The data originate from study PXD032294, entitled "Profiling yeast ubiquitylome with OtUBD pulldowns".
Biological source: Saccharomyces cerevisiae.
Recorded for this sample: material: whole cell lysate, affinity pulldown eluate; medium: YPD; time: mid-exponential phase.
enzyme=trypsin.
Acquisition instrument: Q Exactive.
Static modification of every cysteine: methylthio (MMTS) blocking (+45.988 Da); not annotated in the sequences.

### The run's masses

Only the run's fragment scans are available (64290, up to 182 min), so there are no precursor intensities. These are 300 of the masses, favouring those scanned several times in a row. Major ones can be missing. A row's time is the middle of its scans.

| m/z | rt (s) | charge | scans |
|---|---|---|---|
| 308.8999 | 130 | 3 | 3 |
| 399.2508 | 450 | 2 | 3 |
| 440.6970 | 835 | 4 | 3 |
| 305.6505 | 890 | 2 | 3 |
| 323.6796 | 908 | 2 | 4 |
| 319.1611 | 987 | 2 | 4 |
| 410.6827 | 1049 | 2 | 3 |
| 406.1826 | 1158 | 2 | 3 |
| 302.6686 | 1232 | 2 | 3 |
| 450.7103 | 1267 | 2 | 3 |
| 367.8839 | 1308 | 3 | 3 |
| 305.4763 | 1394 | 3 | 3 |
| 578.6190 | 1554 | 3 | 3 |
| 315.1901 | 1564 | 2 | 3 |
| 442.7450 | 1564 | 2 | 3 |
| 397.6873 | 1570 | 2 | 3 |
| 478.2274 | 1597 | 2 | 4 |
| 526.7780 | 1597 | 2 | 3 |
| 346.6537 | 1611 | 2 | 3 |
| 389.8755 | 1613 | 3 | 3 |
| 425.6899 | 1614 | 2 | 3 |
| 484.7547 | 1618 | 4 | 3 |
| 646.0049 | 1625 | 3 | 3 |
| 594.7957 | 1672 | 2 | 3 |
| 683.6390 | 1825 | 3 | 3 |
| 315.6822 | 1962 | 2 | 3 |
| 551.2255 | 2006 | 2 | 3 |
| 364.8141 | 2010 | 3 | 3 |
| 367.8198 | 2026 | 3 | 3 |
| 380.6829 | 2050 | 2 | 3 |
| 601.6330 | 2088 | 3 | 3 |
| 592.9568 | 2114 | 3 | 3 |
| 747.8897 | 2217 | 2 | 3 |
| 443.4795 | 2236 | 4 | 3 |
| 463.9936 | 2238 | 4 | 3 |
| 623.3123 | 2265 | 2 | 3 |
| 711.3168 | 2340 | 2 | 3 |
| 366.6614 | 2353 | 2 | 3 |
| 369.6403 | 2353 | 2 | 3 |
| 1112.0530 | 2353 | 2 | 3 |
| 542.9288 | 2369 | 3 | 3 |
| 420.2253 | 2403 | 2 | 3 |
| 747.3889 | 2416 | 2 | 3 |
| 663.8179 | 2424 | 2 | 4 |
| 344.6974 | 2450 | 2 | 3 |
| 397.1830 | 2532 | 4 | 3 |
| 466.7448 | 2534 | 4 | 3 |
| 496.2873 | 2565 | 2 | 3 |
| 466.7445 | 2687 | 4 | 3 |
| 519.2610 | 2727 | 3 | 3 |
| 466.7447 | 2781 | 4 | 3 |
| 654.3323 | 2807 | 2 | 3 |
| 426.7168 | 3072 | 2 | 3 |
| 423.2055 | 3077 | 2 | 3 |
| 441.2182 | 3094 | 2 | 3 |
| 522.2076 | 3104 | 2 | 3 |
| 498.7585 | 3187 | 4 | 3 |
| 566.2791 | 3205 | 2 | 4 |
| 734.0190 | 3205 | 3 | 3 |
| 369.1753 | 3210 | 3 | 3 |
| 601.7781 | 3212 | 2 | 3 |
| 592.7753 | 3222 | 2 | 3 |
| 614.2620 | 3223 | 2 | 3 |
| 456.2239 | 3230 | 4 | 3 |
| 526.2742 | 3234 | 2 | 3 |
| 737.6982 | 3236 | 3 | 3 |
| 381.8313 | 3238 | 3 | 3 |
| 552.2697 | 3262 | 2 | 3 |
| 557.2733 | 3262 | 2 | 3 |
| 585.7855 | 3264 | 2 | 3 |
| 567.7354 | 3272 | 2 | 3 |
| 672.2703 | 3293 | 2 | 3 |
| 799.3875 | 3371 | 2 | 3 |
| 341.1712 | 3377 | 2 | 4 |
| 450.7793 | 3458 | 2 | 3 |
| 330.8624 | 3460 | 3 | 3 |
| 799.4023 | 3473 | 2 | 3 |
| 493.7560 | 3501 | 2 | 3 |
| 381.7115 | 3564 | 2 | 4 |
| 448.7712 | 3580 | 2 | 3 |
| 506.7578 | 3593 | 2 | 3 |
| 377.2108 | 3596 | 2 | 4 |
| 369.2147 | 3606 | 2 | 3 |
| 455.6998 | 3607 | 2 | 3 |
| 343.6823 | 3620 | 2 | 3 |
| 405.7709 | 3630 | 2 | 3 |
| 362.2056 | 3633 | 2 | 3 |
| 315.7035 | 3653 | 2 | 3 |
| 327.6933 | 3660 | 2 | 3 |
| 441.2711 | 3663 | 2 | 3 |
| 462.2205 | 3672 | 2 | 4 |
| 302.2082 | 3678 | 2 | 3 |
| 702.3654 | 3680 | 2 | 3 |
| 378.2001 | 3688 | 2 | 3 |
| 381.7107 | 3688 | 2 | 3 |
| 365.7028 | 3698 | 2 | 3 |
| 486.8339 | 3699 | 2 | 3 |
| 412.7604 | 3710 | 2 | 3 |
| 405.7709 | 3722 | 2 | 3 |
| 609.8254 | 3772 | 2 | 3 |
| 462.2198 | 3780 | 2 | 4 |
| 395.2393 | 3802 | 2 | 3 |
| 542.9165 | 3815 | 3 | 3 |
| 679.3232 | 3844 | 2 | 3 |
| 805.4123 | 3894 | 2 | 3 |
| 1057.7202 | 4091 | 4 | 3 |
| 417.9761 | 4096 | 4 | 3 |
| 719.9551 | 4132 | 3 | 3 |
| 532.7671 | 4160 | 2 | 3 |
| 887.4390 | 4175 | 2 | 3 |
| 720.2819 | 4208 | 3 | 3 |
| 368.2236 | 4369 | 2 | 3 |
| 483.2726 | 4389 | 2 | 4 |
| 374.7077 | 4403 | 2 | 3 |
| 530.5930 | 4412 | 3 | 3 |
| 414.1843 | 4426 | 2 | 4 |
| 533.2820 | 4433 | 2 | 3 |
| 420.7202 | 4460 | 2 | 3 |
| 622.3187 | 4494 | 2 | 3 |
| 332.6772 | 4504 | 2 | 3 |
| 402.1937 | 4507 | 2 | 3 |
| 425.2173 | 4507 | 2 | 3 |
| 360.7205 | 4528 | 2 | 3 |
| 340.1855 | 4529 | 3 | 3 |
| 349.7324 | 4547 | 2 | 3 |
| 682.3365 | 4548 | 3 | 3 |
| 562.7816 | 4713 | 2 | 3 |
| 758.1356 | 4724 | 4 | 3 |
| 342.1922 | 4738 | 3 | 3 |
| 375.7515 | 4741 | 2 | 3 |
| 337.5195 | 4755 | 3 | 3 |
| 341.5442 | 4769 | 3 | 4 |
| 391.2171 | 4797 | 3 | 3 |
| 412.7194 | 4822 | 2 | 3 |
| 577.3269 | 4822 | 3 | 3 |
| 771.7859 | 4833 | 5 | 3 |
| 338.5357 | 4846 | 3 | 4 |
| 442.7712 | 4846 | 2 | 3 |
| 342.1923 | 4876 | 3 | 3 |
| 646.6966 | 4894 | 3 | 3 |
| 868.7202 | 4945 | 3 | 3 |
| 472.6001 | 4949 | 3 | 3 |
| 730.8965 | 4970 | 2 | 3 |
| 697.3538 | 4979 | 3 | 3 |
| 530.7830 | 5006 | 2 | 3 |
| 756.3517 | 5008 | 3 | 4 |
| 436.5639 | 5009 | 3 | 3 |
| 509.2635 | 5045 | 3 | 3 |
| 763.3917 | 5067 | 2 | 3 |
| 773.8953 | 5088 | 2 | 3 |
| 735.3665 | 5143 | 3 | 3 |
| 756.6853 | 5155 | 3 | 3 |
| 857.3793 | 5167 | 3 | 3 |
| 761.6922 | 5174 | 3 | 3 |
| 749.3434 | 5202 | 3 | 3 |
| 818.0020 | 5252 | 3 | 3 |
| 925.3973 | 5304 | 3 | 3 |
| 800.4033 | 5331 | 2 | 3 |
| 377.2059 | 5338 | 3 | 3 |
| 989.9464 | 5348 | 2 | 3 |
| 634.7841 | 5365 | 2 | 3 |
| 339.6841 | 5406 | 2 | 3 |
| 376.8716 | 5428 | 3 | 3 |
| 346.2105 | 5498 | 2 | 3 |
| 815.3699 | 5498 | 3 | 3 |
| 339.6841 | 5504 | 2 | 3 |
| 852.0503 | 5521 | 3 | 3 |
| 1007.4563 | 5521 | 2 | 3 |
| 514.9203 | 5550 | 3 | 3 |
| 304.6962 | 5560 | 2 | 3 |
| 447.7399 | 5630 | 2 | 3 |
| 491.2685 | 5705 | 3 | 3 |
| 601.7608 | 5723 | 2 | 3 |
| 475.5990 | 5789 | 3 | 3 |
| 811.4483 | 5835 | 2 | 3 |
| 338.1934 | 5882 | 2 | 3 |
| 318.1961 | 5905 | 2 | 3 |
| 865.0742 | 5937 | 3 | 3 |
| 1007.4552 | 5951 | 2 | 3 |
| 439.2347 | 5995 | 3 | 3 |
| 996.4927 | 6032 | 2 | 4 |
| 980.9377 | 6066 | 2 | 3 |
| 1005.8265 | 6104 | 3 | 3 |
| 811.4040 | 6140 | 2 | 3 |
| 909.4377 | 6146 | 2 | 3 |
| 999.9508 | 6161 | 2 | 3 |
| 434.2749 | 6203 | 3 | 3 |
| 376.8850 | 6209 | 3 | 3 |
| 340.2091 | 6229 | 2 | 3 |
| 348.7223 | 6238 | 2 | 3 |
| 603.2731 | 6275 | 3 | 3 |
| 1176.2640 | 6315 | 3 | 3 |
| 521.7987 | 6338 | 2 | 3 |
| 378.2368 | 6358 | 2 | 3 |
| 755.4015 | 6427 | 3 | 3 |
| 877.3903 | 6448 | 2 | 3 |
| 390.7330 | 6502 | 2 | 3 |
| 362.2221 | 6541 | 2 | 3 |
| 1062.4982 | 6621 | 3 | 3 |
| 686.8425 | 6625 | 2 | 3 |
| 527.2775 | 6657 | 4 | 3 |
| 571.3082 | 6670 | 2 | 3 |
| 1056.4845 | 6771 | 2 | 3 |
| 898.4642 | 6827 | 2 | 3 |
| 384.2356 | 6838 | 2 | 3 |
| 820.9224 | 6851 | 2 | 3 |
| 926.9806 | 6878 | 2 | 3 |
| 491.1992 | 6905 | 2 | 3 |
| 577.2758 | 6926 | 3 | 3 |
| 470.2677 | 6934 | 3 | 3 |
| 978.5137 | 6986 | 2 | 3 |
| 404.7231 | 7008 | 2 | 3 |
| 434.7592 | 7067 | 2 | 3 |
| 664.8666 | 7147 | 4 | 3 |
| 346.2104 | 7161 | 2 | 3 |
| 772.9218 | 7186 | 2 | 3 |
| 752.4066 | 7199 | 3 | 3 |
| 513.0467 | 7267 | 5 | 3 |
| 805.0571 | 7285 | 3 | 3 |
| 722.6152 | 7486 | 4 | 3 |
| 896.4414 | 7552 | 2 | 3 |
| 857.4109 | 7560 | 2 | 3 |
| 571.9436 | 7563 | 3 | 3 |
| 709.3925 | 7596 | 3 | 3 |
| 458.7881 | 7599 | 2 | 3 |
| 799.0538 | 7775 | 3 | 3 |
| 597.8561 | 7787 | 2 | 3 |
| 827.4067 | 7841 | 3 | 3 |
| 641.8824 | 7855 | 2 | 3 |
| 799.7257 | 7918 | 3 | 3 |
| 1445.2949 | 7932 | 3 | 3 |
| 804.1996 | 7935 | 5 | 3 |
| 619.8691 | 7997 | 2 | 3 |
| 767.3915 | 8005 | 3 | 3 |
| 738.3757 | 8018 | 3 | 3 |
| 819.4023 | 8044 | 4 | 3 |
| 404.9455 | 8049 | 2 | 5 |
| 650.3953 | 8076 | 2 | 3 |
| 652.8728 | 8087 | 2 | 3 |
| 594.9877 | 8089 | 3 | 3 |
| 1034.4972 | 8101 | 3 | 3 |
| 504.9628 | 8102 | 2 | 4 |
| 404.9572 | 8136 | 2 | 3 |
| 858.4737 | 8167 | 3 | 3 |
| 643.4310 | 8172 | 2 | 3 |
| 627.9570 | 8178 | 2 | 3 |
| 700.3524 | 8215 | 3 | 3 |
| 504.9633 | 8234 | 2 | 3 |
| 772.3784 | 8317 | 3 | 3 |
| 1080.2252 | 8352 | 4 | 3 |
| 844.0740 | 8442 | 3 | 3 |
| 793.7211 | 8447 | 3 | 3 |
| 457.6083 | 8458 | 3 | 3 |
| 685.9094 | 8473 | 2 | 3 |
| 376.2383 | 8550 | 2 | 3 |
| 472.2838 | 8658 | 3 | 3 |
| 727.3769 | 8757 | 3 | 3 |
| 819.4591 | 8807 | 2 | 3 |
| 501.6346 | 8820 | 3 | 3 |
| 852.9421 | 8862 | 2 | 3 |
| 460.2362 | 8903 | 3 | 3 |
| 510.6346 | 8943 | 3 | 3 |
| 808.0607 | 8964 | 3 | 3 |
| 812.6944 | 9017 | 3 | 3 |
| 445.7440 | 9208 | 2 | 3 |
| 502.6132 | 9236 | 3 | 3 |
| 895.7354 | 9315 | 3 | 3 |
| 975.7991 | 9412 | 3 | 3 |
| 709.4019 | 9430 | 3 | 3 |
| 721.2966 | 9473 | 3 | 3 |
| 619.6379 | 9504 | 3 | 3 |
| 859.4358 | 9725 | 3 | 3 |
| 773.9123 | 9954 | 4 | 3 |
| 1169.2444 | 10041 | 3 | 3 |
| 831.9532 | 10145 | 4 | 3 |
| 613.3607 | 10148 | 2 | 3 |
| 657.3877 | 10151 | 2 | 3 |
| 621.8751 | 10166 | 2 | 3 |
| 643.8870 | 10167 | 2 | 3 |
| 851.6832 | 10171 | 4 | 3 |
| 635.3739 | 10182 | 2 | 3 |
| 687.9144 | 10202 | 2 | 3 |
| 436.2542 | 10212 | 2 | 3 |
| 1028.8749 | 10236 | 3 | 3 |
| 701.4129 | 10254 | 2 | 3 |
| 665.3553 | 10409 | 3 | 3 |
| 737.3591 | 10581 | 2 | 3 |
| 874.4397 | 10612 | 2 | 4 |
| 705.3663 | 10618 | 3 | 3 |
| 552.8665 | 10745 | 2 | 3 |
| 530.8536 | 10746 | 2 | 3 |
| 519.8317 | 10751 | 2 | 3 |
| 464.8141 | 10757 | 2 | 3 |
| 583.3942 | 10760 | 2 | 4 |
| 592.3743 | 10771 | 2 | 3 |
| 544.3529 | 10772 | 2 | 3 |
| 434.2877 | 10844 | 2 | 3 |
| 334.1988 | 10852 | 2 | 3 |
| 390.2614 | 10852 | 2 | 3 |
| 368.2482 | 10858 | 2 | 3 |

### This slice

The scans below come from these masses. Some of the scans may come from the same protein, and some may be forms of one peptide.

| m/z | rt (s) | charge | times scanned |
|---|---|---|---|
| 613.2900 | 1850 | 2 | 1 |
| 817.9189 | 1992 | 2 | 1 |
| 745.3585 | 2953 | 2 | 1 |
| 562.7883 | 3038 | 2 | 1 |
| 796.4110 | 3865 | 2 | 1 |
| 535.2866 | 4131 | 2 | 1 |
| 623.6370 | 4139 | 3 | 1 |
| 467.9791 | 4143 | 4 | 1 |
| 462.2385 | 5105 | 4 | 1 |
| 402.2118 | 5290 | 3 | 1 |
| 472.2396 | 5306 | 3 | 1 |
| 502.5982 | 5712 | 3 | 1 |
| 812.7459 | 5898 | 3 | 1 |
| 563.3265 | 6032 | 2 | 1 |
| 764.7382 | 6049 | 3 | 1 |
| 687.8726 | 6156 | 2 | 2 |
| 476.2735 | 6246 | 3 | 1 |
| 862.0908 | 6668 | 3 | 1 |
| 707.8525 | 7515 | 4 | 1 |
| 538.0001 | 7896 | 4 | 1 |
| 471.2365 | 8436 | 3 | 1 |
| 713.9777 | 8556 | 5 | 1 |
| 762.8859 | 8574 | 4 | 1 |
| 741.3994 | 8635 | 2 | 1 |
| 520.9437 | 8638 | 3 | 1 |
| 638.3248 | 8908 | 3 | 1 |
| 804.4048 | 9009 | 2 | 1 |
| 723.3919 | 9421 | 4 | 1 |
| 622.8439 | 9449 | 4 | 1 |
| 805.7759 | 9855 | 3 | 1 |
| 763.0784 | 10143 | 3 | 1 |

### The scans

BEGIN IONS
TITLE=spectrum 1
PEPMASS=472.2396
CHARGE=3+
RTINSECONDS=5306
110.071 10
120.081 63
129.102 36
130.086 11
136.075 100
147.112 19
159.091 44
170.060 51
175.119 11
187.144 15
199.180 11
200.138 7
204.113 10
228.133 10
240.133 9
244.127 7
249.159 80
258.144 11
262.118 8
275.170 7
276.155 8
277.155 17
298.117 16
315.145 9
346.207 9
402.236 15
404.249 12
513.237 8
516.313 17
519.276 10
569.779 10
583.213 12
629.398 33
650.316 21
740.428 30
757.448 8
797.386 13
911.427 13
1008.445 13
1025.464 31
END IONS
Peptide: IYINNFMDKEK - 0.99
From: Polyphosphatidylinositol phosphatase INP53 (INP53, Q12271)
Matched peaks:
| m/z | ion |
|---|---|
| 120.081 | immonium F |
| 129.102 | y1-H2O |
| 130.086 | y1-NH3 |
| 136.075 | immonium Y |
| 147.112 | y1 |
| 200.138 | int(IN-CO) |
| 228.133 | int(IN) |
| 244.127 | int(DK) |
| 249.159 | a2 |
| 258.144 | y2-H2O |
| 262.118 | int(NF) |
| 276.155 | y2 |
| 277.155 | b2 |
| 404.249 | y3 |
| 513.237 | y8 2+ |
| 519.276 | y4 |
| 569.779 | y9 2+ |
| 650.316 | y5 |
| 797.386 | y6 |
| 911.427 | y7 |
| 1008.445 | y8-NH3 |
| 1025.464 | y8 |

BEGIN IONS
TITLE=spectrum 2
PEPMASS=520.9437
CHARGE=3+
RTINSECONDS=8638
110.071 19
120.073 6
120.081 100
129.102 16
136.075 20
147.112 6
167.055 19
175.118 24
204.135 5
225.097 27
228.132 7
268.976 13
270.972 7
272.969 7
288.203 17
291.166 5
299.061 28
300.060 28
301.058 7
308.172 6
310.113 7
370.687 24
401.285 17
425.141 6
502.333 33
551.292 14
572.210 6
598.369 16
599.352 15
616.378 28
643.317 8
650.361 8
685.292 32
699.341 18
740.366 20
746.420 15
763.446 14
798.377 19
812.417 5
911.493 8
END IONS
Peptide: LDGHDFLFNTIIR - 0.99
From: 26S proteasome regulatory subunit RPN14 (RPN14, P53196)
Matched peaks:
| m/z | ion |
|---|---|
| 110.071 | immonium H |
| 120.081 | immonium F |
| 175.118 | y1 |
| 288.203 | y2 |
| 310.113 | int(DGH) |
| 401.285 | y3 |
| 425.141 | int(DGHD) |
| 502.333 | y4 |
| 598.369 | y5-H2O |
| 599.352 | y5-NH3 |
| 616.378 | y5 |
| 685.292 | b6 |
| 746.420 | y6-NH3 |
| 763.446 | y6 |
| 798.377 | b7 |

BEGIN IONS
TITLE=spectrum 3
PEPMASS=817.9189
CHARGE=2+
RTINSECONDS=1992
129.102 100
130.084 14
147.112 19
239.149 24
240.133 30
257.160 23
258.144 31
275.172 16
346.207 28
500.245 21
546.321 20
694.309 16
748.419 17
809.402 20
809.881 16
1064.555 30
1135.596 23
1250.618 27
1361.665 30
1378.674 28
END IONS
Peptide: KQQDATSQTTSLAQK - 0.99
From: ER membrane protein complex subunit 4 (EMC4, P53073)
Matched peaks:
| m/z | ion |
|---|---|
| 129.102 | y1-H2O |
| 130.084 | y1-NH3 |
| 147.112 | y1 |
| 239.149 | b2-H2O |
| 240.133 | b2-NH3 |
| 257.160 | b2 |
| 258.144 | y2-NH3 |
| 275.172 | y2 |
| 346.207 | y3 |
| 500.245 | b4 |
| 546.321 | y5 |
| 748.419 | y7 |
| 809.402 | p-NH3 2+ |
| 1064.555 | y10 |
| 1135.596 | y11 |
| 1250.618 | y12 |
| 1378.674 | y13 |

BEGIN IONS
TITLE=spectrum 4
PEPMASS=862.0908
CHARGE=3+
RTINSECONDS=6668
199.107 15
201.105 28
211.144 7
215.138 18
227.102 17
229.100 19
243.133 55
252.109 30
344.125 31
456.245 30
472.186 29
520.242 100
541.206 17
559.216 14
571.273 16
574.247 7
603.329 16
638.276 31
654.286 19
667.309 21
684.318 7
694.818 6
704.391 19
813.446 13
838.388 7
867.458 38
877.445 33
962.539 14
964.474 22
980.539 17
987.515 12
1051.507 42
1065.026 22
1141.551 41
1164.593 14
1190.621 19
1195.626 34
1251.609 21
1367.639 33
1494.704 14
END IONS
Peptide: HNTLWADHGDQISQIYTGTNALK with an M+1 precursor - 0.90
From: Polyphosphatidylinositol phosphatase INP53 (INP53, Q12271)
Matched peaks:
| m/z | ion |
|---|---|
| 252.109 | b2 |
| 574.247 | b10 2+ |
| 638.276 | b11 2+ |
| 694.818 | b12 2+ |
| 704.391 | y7 |
| 838.388 | b7 |
| 867.458 | y8 |
| 980.539 | y9 |
| 1195.626 | y11 |

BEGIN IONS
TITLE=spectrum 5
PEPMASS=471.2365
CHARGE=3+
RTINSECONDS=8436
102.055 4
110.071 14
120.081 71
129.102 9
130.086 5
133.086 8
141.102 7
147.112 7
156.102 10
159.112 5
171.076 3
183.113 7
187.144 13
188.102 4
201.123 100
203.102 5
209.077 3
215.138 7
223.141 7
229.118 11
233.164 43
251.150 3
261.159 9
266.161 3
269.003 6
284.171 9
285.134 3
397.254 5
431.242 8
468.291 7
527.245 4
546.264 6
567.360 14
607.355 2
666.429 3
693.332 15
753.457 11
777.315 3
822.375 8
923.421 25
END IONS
Peptide: DIFLTEFDFHK - 0.99
From: Polyphosphatidylinositol phosphatase INP53 (INP53, Q12271)
Matched peaks:
| m/z | ion |
|---|---|
| 102.055 | immonium E |
| 110.071 | immonium H |
| 120.081 | immonium F |
| 129.102 | y1-H2O |
| 130.086 | y1-NH3 |
| 147.112 | y1 |
| 187.144 | int(LT-CO) |
| 201.123 | a2 |
| 215.138 | int(LT) |
| 229.118 | b2 |
| 233.164 | int(IF-CO) |
| 261.159 | int(IF) |
| 266.161 | y2-H2O |
| 284.171 | y2 |
| 285.134 | int(FH) |
| 431.242 | y3 |
| 546.264 | y4 |
| 693.332 | y5 |
| 822.375 | y6 |
| 923.421 | y7 |

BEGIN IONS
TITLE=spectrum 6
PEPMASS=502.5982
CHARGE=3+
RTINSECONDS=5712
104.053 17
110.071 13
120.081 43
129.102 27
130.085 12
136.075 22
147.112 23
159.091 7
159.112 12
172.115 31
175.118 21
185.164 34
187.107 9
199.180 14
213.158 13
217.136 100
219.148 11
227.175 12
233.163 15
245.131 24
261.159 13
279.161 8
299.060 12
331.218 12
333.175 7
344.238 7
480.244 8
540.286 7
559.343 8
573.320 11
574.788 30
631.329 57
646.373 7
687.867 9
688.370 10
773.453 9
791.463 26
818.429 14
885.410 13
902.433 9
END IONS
Peptide: MIIFVSEEPERR - 0.99
From: Polyphosphatidylinositol phosphatase INP53 (INP53, Q12271)
Matched peaks:
| m/z | ion |
|---|---|
| 104.053 | immonium M |
| 120.081 | immonium F |
| 159.112 | int(VS-CO) |
| 175.118 | y1 |
| 187.107 | int(VS) |
| 199.180 | int(II-CO) |
| 217.136 | a2 |
| 227.175 | int(II) |
| 233.163 | int(IF-CO) |
| 245.131 | b2 |
| 261.159 | int(IF) |
| 279.161 | y4 2+ |
| 331.218 | y2 |
| 540.286 | y4-NH3 |
| 574.788 | y9 2+ |
| 631.329 | y10 2+ |
| 687.867 | y11 2+ |
| 688.370 | y11 2+ isotope |
| 885.410 | y7-NH3 |
| 902.433 | y7 |

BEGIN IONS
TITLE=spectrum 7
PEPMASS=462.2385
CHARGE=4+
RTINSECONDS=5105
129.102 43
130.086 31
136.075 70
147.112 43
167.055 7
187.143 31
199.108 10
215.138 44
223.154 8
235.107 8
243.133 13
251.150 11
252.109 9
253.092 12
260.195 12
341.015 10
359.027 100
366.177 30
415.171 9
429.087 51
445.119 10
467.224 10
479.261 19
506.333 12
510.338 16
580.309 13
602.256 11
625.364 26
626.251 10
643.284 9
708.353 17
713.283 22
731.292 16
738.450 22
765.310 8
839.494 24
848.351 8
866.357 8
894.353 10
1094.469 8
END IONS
Peptide: LEENRDSYTLDHIIK - 0.99
From: Pescadillo homolog (NOP7, P53261)
Matched peaks:
| m/z | ion |
|---|---|
| 129.102 | y1-H2O |
| 130.086 | y1-NH3 |
| 136.075 | immonium Y |
| 147.112 | y1 |
| 187.143 | y3 2+ |
| 215.138 | a2 |
| 223.154 | int(HI-CO) |
| 243.133 | b2 |
| 251.150 | int(HI) |
| 253.092 | int(DH) |
| 260.195 | y2 |
| 366.177 | int(LDH) |
| 467.224 | int(TLDH) |
| 479.261 | int(LDHI) |
| 510.338 | y4 |
| 625.364 | y5 |
| 738.450 | y6 |
| 839.494 | y7 |

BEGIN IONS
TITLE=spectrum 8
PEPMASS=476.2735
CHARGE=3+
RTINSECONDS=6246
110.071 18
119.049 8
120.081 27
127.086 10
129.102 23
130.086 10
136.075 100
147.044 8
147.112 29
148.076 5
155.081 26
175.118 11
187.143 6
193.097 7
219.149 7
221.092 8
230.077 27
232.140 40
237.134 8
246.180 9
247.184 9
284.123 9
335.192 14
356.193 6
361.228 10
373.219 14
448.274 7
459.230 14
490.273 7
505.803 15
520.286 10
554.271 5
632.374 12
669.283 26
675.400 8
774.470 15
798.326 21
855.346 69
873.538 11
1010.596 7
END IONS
Peptide: YGPVHVVNLLSTK - 0.99
From: Polyphosphatidylinositol phosphatase INP53 (INP53, Q12271)
Matched peaks:
| m/z | ion |
|---|---|
| 110.071 | immonium H |
| 127.086 | int(GP-CO) |
| 129.102 | y1-H2O |
| 130.086 | y1-NH3 |
| 136.075 | immonium Y |
| 147.112 | y1 |
| 155.081 | int(GP) |
| 193.097 | a2 |
| 221.092 | b2 |
| 237.134 | int(VH) |
| 335.192 | y3 |
| 448.274 | y4 |
| 490.273 | b9 2+ |
| 505.803 | y9 2+ |
| 554.271 | b5 |
| 632.374 | y12 2+ |
| 675.400 | y6 |
| 774.470 | y7 |
| 873.538 | y8 |
| 1010.596 | y9 |

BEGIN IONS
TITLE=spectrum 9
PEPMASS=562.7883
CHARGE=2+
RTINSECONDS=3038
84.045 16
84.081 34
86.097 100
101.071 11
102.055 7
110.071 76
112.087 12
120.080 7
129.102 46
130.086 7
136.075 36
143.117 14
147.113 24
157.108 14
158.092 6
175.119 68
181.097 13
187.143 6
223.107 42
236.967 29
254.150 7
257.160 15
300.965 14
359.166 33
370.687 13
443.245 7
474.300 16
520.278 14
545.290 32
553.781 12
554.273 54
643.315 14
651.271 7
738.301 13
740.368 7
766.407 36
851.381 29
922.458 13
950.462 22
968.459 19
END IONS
Peptide: RSDYESIVR - 0.99
From: Polyphosphatidylinositol phosphatase INP53 (INP53, Q12271)
Matched peaks:
| m/z | ion |
|---|---|
| 84.045 | immonium E-H2O |
| 86.097 | immonium L/I |
| 102.055 | immonium E |
| 112.087 | immonium R-NH3 |
| 136.075 | immonium Y |
| 157.108 | y1-H2O |
| 158.092 | y1-NH3 |
| 175.119 | y1 |
| 257.160 | y2-NH3 |
| 359.166 | b3 |
| 474.300 | y4 |
| 553.781 | p-H2O 2+ |
| 554.273 | p-NH3 2+ |
| 651.271 | b5 |
| 738.301 | b6 |
| 766.407 | y6 |
| 851.381 | b7 |
| 922.458 | a8 |
| 950.462 | b8 |
| 968.459 | y8 |

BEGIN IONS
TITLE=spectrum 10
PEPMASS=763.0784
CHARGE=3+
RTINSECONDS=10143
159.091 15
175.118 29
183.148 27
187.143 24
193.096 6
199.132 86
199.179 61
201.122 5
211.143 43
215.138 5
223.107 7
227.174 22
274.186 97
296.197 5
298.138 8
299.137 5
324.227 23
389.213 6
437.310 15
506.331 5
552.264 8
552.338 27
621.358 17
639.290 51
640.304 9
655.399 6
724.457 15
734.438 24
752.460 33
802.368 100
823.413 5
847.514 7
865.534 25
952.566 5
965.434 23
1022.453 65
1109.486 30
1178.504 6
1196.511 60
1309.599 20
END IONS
Peptide: LIPLILDSLLSSGYYSYDVR - 0.99
From: Polyphosphatidylinositol phosphatase INP53 (INP53, Q12271)
Matched peaks:
| m/z | ion |
|---|---|
| 175.118 | y1 |
| 183.148 | int(IP-CO) |
| 199.179 | a2 |
| 201.122 | int(SL) |
| 211.143 | int(IP) |
| 227.174 | b2 |
| 274.186 | y2 |
| 324.227 | b3 |
| 389.213 | y3 |
| 437.310 | b4 |
| 552.338 | int(PLILD) |
| 802.368 | y6 |
| 865.534 | b8 |
| 965.434 | y7 |
| 1022.453 | y8 |
| 1109.486 | y9 |
| 1178.504 | y10-H2O |
| 1196.511 | y10 |
| 1309.599 | y11 |

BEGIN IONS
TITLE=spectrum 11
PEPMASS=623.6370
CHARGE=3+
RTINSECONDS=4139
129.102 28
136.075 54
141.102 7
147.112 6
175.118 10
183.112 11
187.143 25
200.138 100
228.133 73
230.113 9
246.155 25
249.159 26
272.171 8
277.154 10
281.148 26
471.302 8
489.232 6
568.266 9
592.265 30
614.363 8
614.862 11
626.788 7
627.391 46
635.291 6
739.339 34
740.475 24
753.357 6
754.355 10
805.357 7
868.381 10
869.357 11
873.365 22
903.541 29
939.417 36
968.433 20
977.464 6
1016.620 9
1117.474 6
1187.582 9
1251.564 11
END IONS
Peptide: NIVQYPSVVADDHHM(ox)K - 0.90
From: Serine/threonine-protein kinase RCK2 (RCK2, P38623)
Matched peaks:
| m/z | ion |
|---|---|
| 129.102 | y1-H2O |
| 136.075 | immonium Y |
| 147.112 | y1 |
| 200.138 | a2 |
| 228.133 | b2 |
| 568.266 | y4 |
| 805.357 | y7-CH4SO |
| 869.357 | y7 |
| 968.433 | y8 |
| 1187.582 | y11-CH4SO |
| 1251.564 | y11 |

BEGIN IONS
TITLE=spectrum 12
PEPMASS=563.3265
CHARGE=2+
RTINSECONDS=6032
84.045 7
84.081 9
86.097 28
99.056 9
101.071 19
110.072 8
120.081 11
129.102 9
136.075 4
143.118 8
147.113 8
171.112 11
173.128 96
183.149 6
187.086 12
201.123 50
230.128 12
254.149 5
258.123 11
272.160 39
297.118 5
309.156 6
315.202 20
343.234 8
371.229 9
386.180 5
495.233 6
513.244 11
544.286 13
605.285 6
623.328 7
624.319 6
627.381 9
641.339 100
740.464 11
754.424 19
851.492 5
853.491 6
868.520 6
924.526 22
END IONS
Peptide: AWQIALQPAK - 0.85
From: ER membrane protein complex subunit 4 (EMC4, P53073)
Matched peaks:
| m/z | ion |
|---|---|
| 84.045 | immonium Q-NH3 |
| 84.081 | immonium K-NH3 |
| 86.097 | immonium L/I |
| 101.071 | immonium Q |
| 129.102 | y1-H2O |
| 147.113 | y1 |
| 201.123 | y2-NH3 |
| 230.128 | a2 |
| 258.123 | b2 |
| 315.202 | y3 |
| 386.180 | b3 |
| 627.381 | y6 |
| 740.464 | y7 |
| 851.492 | y8-NH3 |
| 868.520 | y8 |

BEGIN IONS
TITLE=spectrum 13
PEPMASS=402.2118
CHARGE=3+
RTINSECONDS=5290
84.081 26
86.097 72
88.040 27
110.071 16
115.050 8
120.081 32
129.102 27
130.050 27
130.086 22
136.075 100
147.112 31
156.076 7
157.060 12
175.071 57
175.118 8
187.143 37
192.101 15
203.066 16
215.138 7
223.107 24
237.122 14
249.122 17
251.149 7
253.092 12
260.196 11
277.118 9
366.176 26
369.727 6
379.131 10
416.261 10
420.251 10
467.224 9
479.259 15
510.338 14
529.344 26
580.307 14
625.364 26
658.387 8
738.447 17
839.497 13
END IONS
Relative to scan 7, this peptide measures about 641.31 Da lighter. The peaks in common include scan 7's y1, y2, y3 2+, y4, y5, y6 and y7.
Peptide: DSYTLDHIIK - 0.99
From: Pescadillo homolog (NOP7, P53261)
Matched peaks:
| m/z | ion |
|---|---|
| 84.081 | immonium K-NH3 |
| 86.097 | immonium L/I |
| 88.040 | a1 |
| 110.071 | immonium H |
| 129.102 | y1-H2O |
| 130.086 | y1-NH3 |
| 136.075 | immonium Y |
| 147.112 | y1 |
| 175.071 | a2 |
| 187.143 | y3 2+ |
| 203.066 | b2 |
| 215.138 | int(TL) |
| 251.149 | int(HI) |
| 253.092 | int(DH) |
| 260.196 | y2 |
| 366.176 | int(LDH) |
| 369.727 | y6 2+ |
| 420.251 | y7 2+ |
| 467.224 | int(TLDH) |
| 479.259 | int(LDHI) |
| 510.338 | y4 |
| 625.364 | y5 |
| 738.447 | y6 |
| 839.497 | y7 |

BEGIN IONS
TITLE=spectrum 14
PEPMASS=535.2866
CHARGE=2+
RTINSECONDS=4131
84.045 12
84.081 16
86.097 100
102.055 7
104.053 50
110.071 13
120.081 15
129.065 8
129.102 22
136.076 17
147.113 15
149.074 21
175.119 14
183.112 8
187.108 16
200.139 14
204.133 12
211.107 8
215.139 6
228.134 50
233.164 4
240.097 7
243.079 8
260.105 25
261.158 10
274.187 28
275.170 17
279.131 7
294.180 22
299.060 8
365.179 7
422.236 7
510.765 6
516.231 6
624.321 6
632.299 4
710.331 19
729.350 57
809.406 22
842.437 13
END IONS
Peptide: INLPNEDVR - 0.99
From: Polyphosphatidylinositol phosphatase INP53 (INP53, Q12271)
Matched peaks:
| m/z | ion |
|---|---|
| 84.045 | immonium E-H2O |
| 86.097 | immonium L/I |
| 102.055 | immonium E |
| 175.119 | y1 |
| 200.139 | a2 |
| 211.107 | b2-NH3 |
| 228.134 | b2 |
| 274.187 | y2 |
| 365.179 | y6 2+ |
| 632.299 | y5 |
| 729.350 | y6 |
| 842.437 | y7 |

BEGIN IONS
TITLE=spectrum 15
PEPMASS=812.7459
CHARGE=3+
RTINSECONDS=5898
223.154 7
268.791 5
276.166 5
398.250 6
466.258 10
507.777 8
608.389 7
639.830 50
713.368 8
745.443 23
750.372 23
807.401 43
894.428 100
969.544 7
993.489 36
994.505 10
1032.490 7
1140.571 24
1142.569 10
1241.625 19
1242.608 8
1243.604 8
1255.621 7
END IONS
Peptide: IQRPLHEGTYTFVSGPTFETR - 0.99
From: Purine nucleoside phosphorylase (PNP1, Q05788)
Matched peaks:
| m/z | ion |
|---|---|
| 276.166 | y2 |
| 398.250 | b3 |
| 466.258 | b8 2+ |
| 507.777 | b9-H2O 2+ |
| 608.389 | b5 |
| 639.830 | b11-H2O 2+ |
| 713.368 | b12-H2O 2+ |
| 745.443 | b6 |
| 750.372 | y6 |
| 807.401 | y7 |
| 894.428 | y8 |
| 993.489 | y9 |
| 1140.571 | y10 |
| 1241.625 | y11 |

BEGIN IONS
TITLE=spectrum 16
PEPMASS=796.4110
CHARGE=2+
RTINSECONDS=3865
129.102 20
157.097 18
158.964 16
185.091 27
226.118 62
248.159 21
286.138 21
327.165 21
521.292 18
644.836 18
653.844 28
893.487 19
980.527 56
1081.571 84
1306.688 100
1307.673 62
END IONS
Peptide: SPTPQTSTASLSSVTK - 0.90
From: Polyphosphatidylinositol phosphatase INP53 (INP53, Q12271)
Matched peaks:
| m/z | ion |
|---|---|
| 129.102 | y1-H2O |
| 157.097 | a2 |
| 185.091 | b2 |
| 226.118 | int(PQ) |
| 248.159 | y2 |
| 286.138 | b3 |
| 327.165 | int(TPQ) |
| 521.292 | y5 |
| 644.836 | y13-H2O 2+ |
| 653.844 | y13 2+ |
| 893.487 | y9 |
| 980.527 | y10 |
| 1081.571 | y11 |
| 1306.688 | y13 |

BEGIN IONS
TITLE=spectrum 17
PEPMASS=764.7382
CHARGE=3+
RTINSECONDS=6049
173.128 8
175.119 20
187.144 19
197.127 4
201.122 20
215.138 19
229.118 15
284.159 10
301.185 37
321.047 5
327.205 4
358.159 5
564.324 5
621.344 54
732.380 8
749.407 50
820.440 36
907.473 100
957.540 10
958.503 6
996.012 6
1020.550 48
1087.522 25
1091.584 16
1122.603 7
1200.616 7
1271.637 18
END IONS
Peptide: SLNYAKMVLDAGAQFLTVHGR with an M+1 precursor - 0.80
From: tRNA-dihydrouridine(16/17) synthase [NAD(P)(+)] (DUS1, P53759), if the peptide is right
Matched peaks:
| m/z | ion |
|---|---|
| 173.128 | a2 |
| 175.119 | y1 |
| 201.122 | b2 |
| 907.473 | b8 |
| 957.540 | y8 |
| 1020.550 | b9 |
| 1271.637 | y12 |

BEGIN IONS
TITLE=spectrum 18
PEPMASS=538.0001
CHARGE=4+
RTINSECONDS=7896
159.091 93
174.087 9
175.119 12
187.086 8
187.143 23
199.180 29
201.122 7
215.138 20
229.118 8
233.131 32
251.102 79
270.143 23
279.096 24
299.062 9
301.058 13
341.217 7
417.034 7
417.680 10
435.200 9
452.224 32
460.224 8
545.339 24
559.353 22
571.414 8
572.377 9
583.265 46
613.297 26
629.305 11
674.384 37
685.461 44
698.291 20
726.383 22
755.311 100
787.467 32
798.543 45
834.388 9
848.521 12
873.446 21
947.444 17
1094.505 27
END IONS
Peptide: M(ox)IPHHDSIFWLGDMNYR with an M+1 precursor - 0.90
From: Polyphosphatidylinositol phosphatase INP53 (INP53, Q12271)
Matched peaks:
| m/z | ion |
|---|---|
| 159.091 | immonium W |
| 175.119 | y1 |
| 201.122 | int(SI) |
| 233.131 | a2 |
| 417.680 | b7 2+ |
| 435.200 | y3-NH3 |
| 452.224 | y3 |
| 583.265 | y4 |
| 698.291 | y5 |
| 755.311 | y6 |
| 947.444 | b8 |
| 1094.505 | b9 |

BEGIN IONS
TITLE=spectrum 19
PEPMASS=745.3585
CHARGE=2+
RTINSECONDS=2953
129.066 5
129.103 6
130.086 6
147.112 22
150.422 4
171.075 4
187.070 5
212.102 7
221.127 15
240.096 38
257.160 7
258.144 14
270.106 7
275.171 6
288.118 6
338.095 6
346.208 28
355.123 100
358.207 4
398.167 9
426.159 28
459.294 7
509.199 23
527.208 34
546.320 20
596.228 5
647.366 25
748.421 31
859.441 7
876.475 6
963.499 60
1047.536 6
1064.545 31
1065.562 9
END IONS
Compared with scan 3, this peptide measures about 145.12 Da lighter. Recurring here: that scan's y1, y2, y3, y5, y7 and y10. Moved by the same mass: scan 3's b4 to 355.123 (b3 here).
Peptide: (pyro)-QQDATSQTTSLAQK - 0.99
From: ER membrane protein complex subunit 4 (EMC4, P53073)
Matched peaks:
| m/z | ion |
|---|---|
| 129.103 | y1-H2O |
| 130.086 | y1-NH3 |
| 147.112 | y1 |
| 187.070 | int(DA) |
| 212.102 | a2 |
| 240.096 | b2 |
| 257.160 | y2-H2O |
| 258.144 | y2-NH3 |
| 270.106 | int(DAT-H2O) |
| 275.171 | y2 |
| 288.118 | int(DAT) |
| 338.095 | b3-NH3 |
| 346.208 | y3 |
| 355.123 | b3 |
| 398.167 | a4 |
| 426.159 | b4 |
| 459.294 | y4 |
| 509.199 | b5-H2O |
| 527.208 | b5 |
| 546.320 | y5 |
| 596.228 | b6-H2O |
| 647.366 | y6 |
| 748.421 | y7 |
| 859.441 | y8-NH3 |
| 876.475 | y8 |
| 963.499 | y9 |
| 1047.536 | y10-NH3 |
| 1064.545 | y10 |

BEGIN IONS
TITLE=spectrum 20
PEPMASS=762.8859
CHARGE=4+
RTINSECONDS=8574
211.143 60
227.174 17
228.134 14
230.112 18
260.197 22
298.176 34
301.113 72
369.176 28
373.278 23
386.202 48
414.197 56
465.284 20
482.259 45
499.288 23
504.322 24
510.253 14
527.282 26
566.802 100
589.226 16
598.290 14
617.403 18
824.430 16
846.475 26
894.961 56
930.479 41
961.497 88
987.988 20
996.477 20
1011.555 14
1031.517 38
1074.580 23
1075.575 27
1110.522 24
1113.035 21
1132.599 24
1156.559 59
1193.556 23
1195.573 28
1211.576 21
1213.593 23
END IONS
Peptide: GENLLPLSYSDAPIMISDHRPVYAAYR - 0.90
From: Polyphosphatidylinositol phosphatase INP53 (INP53, Q12271)
Matched peaks:
| m/z | ion |
|---|---|
| 211.143 | int(LP) |
| 227.174 | int(LL) |
| 228.134 | int(NL) |
| 298.176 | int(PLS) |
| 301.113 | b3 |
| 386.202 | a4 |
| 414.197 | b4 |
| 499.288 | a5 |
| 510.253 | b5-NH3 |
| 527.282 | b5 |
| 566.802 | y9 2+ |
| 894.961 | y15 2+ |
| 930.479 | y16 2+ |
| 987.988 | y17 2+ |
| 1031.517 | y18 2+ |
| 1113.035 | y19 2+ |
| 1132.599 | y9 |
| 1156.559 | y20 2+ |

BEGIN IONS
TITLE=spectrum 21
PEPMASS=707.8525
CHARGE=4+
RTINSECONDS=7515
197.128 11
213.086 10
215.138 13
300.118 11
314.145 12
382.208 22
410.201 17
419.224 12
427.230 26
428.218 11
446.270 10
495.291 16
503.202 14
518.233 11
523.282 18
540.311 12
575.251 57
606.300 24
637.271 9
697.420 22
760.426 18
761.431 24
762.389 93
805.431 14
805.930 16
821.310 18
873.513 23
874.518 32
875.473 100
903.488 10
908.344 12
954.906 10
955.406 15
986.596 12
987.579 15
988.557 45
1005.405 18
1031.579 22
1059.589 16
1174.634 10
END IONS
Peptide: KLELNVVSSPYHLEITPSDMGNNDR - 0.90
From: Replication factor C subunit 5 (RFC5, P38251)
Matched peaks:
| m/z | ion |
|---|---|
| 300.118 | int(PSD) |
| 503.202 | y9 2+ |
| 518.233 | y4 |
| 575.251 | y5 |
| 697.420 | b6 |
| 805.431 | b14 2+ |
| 805.930 | b14 2+ isotope |
| 821.310 | y7 |
| 903.488 | b16-H2O 2+ |
| 908.344 | y8 |
| 1005.405 | y9 |

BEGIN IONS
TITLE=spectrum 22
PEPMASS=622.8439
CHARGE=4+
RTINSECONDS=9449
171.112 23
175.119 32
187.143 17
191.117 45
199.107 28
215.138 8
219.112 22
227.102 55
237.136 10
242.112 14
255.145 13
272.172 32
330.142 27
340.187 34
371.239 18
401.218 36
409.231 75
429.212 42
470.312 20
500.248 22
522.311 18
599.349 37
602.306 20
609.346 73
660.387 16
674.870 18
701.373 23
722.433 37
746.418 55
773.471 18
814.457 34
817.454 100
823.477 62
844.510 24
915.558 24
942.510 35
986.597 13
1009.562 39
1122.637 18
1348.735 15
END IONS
Peptide: FAFVHVLQPTPELWTLSLPHR - 0.98
From: tRNA (adenine(58)-N(1))-methyltransferase catalytic subunit TRM61 (GCD14, P46959)
Matched peaks:
| m/z | ion |
|---|---|
| 171.112 | int(PT-CO) |
| 175.119 | y1 |
| 187.143 | int(TL-CO) |
| 191.117 | a2 |
| 199.107 | int(PT) |
| 215.138 | int(TL) |
| 219.112 | b2 |
| 227.102 | int(PE) |
| 237.136 | int(VH) |
| 340.187 | int(PEL) |
| 401.218 | int(LWT) |
| 409.231 | y3 |
| 429.212 | int(ELW) |
| 522.311 | y4 |
| 602.306 | b5 |
| 609.346 | y5 |
| 674.870 | y11 2+ |
| 701.373 | b6 |
| 722.433 | y6 |
| 814.457 | b7 |
| 823.477 | y7 |
| 942.510 | b8 |
| 1009.562 | y8 |
| 1122.637 | y9 |
| 1348.735 | y11 |

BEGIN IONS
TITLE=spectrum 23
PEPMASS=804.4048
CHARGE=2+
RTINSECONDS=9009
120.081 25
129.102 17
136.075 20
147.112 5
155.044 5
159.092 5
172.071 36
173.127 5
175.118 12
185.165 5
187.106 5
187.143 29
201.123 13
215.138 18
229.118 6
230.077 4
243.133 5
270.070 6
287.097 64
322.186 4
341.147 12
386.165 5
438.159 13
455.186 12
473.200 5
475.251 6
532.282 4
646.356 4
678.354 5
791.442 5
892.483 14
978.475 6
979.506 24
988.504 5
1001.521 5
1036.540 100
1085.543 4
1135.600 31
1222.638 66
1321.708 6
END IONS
Peptide: NGDVSVGSTLENIFR - 0.99
From: Peptidyl-prolyl cis-trans isomerase CPR4 (CPR4, P25334)
Matched peaks:
| m/z | ion |
|---|---|
| 120.081 | immonium F |
| 155.044 | b2-NH3 |
| 172.071 | b2 |
| 175.118 | y1 |
| 187.106 | int(VS) |
| 187.143 | int(TL-CO) |
| 215.138 | int(TL) |
| 243.133 | int(LE) |
| 270.070 | b3-NH3 |
| 287.097 | b3 |
| 322.186 | y2 |
| 386.165 | b4 |
| 455.186 | b5-H2O |
| 473.200 | b5 |
| 532.282 | y4-NH3 |
| 678.354 | y5 |
| 791.442 | y6 |
| 892.483 | y7 |
| 1036.540 | y9 |
| 1135.600 | y10 |
| 1222.638 | y11 |
| 1321.708 | y12 |

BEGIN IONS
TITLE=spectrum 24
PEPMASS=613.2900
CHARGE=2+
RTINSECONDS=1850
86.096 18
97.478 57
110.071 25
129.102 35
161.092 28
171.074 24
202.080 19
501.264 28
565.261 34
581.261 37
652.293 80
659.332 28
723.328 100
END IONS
Peptide: STSNLASPM(ox)SSK - 0.90
From: Polyphosphatidylinositol phosphatase INP53 (INP53, Q12271)
Matched peaks:
| m/z | ion |
|---|---|
| 86.096 | immonium L/I |
| 129.102 | y1-H2O |
| 161.092 | a2 |
| 171.074 | b2-H2O |
| 202.080 | int(SN) |
| 501.264 | y5-CH4SO |
| 565.261 | y5 |
| 652.293 | y6 |
| 659.332 | y7-CH4SO |
| 723.328 | y7 |

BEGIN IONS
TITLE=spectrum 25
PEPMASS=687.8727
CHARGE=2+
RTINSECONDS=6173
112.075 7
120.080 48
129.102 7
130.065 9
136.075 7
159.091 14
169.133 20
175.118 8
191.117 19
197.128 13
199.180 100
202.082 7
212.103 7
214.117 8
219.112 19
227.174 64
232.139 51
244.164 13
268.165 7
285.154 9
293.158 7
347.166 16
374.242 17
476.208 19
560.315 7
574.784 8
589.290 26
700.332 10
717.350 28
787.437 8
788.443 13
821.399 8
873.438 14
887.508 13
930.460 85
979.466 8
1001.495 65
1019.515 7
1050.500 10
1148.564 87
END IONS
Peptide: not identified

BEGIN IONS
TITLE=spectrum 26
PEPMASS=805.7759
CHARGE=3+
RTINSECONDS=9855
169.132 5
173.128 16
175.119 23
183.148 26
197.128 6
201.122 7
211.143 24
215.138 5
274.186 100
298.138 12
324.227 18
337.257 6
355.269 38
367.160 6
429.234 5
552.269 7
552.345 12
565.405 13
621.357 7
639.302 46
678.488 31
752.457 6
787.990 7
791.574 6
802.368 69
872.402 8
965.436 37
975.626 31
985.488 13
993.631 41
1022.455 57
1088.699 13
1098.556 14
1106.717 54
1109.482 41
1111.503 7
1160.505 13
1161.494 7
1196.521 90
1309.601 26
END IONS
Compared with scan 10, the neutral mass is about 128.09 Da heavier. The peaks in common include that scan's y1, y2, y6, y7, y8, y9, y10 and y11. Shifted by that mass: that scan's b2 to 355.269 (b3 here), b4 to 565.405 (b5 here), b8 to 993.631 (b9 here).
Peptide: KLIPLILDSLLSSGYYSYDVR - 0.99
From: Polyphosphatidylinositol phosphatase INP53 (INP53, Q12271)
Matched peaks:
| m/z | ion |
|---|---|
| 169.132 | b3-H2O 2+ |
| 173.128 | int(SL-CO) |
| 175.119 | y1 |
| 183.148 | int(IP-CO) |
| 201.122 | int(SL) |
| 211.143 | int(IP) |
| 274.186 | y2 |
| 324.227 | int(LIP) |
| 337.257 | b3-H2O |
| 355.269 | b3 |
| 429.234 | int(ILDS) |
| 552.269 | y4 |
| 565.405 | b5 |
| 639.302 | y5 |
| 678.488 | b6 |
| 791.574 | b7 |
| 802.368 | y6 |
| 965.436 | y7 |
| 975.626 | b9-H2O |
| 993.631 | b9 |
| 1022.455 | y8 |
| 1088.699 | b10-H2O |
| 1106.717 | b10 |
| 1109.482 | y9 |
| 1196.521 | y10 |
| 1309.601 | y11 |

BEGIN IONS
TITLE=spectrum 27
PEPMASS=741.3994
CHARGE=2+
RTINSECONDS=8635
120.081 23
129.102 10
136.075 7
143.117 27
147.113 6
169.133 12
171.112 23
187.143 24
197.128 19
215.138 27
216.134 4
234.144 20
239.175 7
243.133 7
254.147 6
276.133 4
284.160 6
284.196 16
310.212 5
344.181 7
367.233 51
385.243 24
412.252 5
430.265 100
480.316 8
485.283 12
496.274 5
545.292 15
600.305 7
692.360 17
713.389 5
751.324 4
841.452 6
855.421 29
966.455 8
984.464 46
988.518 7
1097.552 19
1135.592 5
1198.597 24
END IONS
Peptide: GIITIEYFDPVSK - 0.99
From: Peptidyl-prolyl cis-trans isomerase CPR4 (CPR4, P25334)
Matched peaks:
| m/z | ion |
|---|---|
| 120.081 | immonium F |
| 129.102 | y1-H2O |
| 136.075 | immonium Y |
| 143.117 | a2 |
| 147.113 | y1 |
| 169.133 | int(PV-CO) |
| 171.112 | b2 |
| 187.143 | int(IT-CO) |
| 197.128 | int(PV) |
| 215.138 | int(IT) |
| 216.134 | y2-H2O |
| 234.144 | y2 |
| 243.133 | int(IE) |
| 284.160 | int(PVS) |
| 284.196 | b3 |
| 344.181 | int(TIE) |
| 367.233 | b4-H2O |
| 385.243 | b4 |
| 412.252 | y4-H2O |
| 430.265 | y4 |
| 480.316 | b5-H2O |
| 545.292 | y5 |
| 692.360 | y6 |
| 855.421 | y7 |
| 966.455 | y8-H2O |
| 984.464 | y8 |
| 1097.552 | y9 |
| 1198.597 | y10 |

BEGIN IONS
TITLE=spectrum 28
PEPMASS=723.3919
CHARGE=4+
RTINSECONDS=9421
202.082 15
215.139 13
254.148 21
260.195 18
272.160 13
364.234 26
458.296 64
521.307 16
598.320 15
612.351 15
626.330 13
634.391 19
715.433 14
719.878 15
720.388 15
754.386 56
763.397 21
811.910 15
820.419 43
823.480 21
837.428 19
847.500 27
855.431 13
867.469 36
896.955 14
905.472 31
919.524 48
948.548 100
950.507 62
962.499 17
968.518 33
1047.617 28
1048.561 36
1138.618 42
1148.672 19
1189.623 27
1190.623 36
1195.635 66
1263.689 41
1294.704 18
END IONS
Peptide: LLHFDQLTLGINSGSVFEGFKEPTLK - 0.99
From: Polyphosphatidylinositol phosphatase INP53 (INP53, Q12271)
Matched peaks:
| m/z | ion |
|---|---|
| 202.082 | int(NS) |
| 215.139 | int(LT) |
| 254.148 | int(TLG-H2O) |
| 260.195 | y2 |
| 272.160 | int(TLG) |
| 364.234 | b3 |
| 458.296 | y4 |
| 598.320 | y10 2+ |
| 626.330 | b5 |
| 715.433 | y6 |
| 719.878 | y13 2+ |
| 754.386 | b6 |
| 763.397 | y14 2+ |
| 811.910 | y15-NH3 2+ |
| 820.419 | y15 2+ |
| 867.469 | b7 |
| 896.955 | y17-NH3 2+ |
| 905.472 | y17 2+ |
| 919.524 | y8 |
| 950.507 | b8-H2O |
| 968.518 | b8 |
| 1048.561 | y9 |
| 1138.618 | b10 |
| 1190.623 | y22 2+ |
| 1195.635 | y10 |
| 1294.704 | y11 |

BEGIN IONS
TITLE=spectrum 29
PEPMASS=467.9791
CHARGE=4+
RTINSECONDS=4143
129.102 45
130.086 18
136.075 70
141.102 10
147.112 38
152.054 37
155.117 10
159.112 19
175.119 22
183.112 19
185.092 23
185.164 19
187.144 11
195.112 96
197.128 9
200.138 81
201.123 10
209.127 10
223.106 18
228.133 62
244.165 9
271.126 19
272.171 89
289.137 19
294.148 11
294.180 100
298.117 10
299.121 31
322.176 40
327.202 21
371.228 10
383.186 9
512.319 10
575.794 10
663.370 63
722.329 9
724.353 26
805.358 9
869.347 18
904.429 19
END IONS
Same neutral mass as scan 11, at another charge and at about the same time. Shared peaks include that scan's b2, y1 and y7.
Peptide: NIVQYPSVVADDHHM(ox)K - 0.90
From: Serine/threonine-protein kinase RCK2 (RCK2, P38623)
Matched peaks:
| m/z | ion |
|---|---|
| 129.102 | y1-H2O |
| 130.086 | y1-NH3 |
| 136.075 | immonium Y |
| 147.112 | y1 |
| 200.138 | a2 |
| 228.133 | b2 |
| 294.148 | y2 |
| 327.202 | b3 |
| 805.358 | y7-CH4SO |
| 869.347 | y7 |
| 904.429 | y8-CH4SO |

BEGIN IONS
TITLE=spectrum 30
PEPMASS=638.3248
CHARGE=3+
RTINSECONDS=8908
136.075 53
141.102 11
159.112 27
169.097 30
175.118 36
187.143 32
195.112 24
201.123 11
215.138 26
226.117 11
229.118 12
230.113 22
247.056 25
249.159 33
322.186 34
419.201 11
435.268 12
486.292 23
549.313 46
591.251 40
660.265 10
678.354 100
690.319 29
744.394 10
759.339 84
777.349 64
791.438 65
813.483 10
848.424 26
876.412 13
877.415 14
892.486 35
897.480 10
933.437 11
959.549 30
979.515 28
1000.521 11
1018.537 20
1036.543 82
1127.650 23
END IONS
Peptide: FRN(deam)GDVSVGSTLENIFR with an M+1 precursor - 0.90
From: Peptidyl-prolyl cis-trans isomerase CPR4 (CPR4, P25334)
Matched peaks:
| m/z | ion |
|---|---|
| 175.118 | y1 |
| 187.143 | int(TL-CO) |
| 215.138 | int(TL) |
| 322.186 | y2 |
| 419.201 | b3 |
| 435.268 | y3 |
| 549.313 | y4 |
| 591.251 | b5 |
| 678.354 | y5 |
| 690.319 | b6 |
| 759.339 | b7-H2O |
| 777.349 | b7 |
| 791.438 | y6 |
| 848.424 | a8 |
| 876.412 | b8 |
| 877.415 | b8 isotope |
| 892.486 | y7 |
| 933.437 | b9 |
| 979.515 | y8 |
| 1018.537 | y9-H2O |
| 1036.543 | y9 |

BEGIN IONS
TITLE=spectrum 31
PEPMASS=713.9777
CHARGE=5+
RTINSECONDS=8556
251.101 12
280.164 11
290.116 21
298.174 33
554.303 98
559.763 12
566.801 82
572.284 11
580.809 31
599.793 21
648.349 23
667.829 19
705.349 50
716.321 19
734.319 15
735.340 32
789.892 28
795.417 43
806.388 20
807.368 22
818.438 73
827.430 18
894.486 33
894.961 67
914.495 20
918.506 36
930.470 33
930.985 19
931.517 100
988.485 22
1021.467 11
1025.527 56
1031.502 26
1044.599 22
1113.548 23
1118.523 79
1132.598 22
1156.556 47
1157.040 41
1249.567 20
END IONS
Compared with scan 20, the neutral mass is about 517.34 Da heavier. Shared peaks include that scan's y9, y9 2+, y15 2+, y16 2+, y18 2+ and y20 2+. Shifted by that mass: scan 20's b3 to 818.438 (b7 here), b4 to 931.517 (b8 here), b5 to 1044.599 (b9 here).
Peptide: IIYKGENLLPLSYSDAPIMISDHRPVYAAYR - 0.90
From: Polyphosphatidylinositol phosphatase INP53 (INP53, Q12271)
Matched peaks:
| m/z | ion |
|---|---|
| 280.164 | int(PLS-H2O) |
| 298.174 | int(PLS) |
| 566.801 | y9 2+ |
| 667.829 | y11 2+ |
| 789.892 | y13 2+ |
| 818.438 | b7 |
| 894.961 | y15 2+ |
| 914.495 | b8-NH3 |
| 930.470 | y16 2+ |
| 931.517 | b8 |
| 1031.502 | y18 2+ |
| 1044.599 | b9 |
| 1132.598 | y9 |
| 1156.556 | y20 2+ |

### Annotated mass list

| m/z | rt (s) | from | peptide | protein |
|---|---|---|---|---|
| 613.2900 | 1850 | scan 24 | STSNLASPM(ox)SSK | INP53 |
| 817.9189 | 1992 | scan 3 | KQQDATSQTTSLAQK | EMC4 |
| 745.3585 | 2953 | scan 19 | (pyro)-QQDATSQTTSLAQK | EMC4 |
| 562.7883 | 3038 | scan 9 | RSDYESIVR | INP53 |
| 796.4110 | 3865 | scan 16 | SPTPQTSTASLSSVTK | INP53 |
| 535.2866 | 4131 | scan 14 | INLPNEDVR | INP53 |
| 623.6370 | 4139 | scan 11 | NIVQYPSVVADDHHM(ox)K | RCK2 |
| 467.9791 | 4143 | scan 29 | NIVQYPSVVADDHHM(ox)K | RCK2 |
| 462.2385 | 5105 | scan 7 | LEENRDSYTLDHIIK | NOP7 |
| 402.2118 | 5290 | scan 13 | DSYTLDHIIK | NOP7 |
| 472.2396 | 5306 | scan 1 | IYINNFMDKEK | INP53 |
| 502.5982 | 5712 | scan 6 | MIIFVSEEPERR | INP53 |
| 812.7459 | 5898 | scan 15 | IQRPLHEGTYTFVSGPTFETR | PNP1 |
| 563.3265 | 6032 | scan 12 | AWQIALQPAK | EMC4 |
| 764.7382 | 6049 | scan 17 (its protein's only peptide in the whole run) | SLNYAKMVLDAGAQFLTVHGR with an M+1 precursor (uncertain) | DUS1, if the peptide is right (rests on one peptide) |
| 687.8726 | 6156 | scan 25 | unknown | - |
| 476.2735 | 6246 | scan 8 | YGPVHVVNLLSTK | INP53 |
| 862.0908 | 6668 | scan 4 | HNTLWADHGDQISQIYTGTNALK with an M+1 precursor | INP53 |
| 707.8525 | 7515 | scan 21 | KLELNVVSSPYHLEITPSDMGNNDR | RFC5 |
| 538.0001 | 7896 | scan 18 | M(ox)IPHHDSIFWLGDMNYR with an M+1 precursor | INP53 |
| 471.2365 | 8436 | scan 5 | DIFLTEFDFHK | INP53 |
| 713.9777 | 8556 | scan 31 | IIYKGENLLPLSYSDAPIMISDHRPVYAAYR | INP53 |
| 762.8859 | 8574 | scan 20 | GENLLPLSYSDAPIMISDHRPVYAAYR | INP53 |
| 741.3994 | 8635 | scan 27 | GIITIEYFDPVSK | CPR4 |
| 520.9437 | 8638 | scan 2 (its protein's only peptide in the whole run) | LDGHDFLFNTIIR | RPN14 (rests on one peptide) |
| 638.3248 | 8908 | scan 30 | FRN(deam)GDVSVGSTLENIFR with an M+1 precursor | CPR4 |
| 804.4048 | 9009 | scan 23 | NGDVSVGSTLENIFR | CPR4 |
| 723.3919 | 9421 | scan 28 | LLHFDQLTLGINSGSVFEGFKEPTLK | INP53 |
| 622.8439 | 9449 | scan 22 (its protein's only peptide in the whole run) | FAFVHVLQPTPELWTLSLPHR | GCD14 (rests on one peptide) |
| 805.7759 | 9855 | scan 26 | KLIPLILDSLLSSGYYSYDVR | INP53 |
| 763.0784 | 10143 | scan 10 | LIPLILDSLLSSGYYSYDVR | INP53 |

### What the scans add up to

- Scans 1, 4, 5, 6, 8, 9, 10, 14, 16, 18, 20, 24, 26, 28 and 31: 15 peptides of Polyphosphatidylinositol phosphatase INP53 (INP53, Q12271). These scans cover residues 1-12, 326-338, 363-373, 385-405, 465-487, 512-522, 717-725, 734-759, 773-798, 827-857, 986-1001 and 1029-1040 of its 1107 residues.
- Scans 3, 12 and 19: 3 peptides of ER membrane protein complex subunit 4 (EMC4, P53073). These scans cover residues 48-62 and 73-82 of its 190 residues.
- Scans 7 and 13: 2 peptides of Pescadillo homolog (NOP7, P53261). These scans cover residues 105-119 of its 605 residues.
- Scans 23, 27 and 30: 3 peptides of Peptidyl-prolyl cis-trans isomerase CPR4 (CPR4, P25334). These scans cover residues 49-61 and 247-263 of its 318 residues.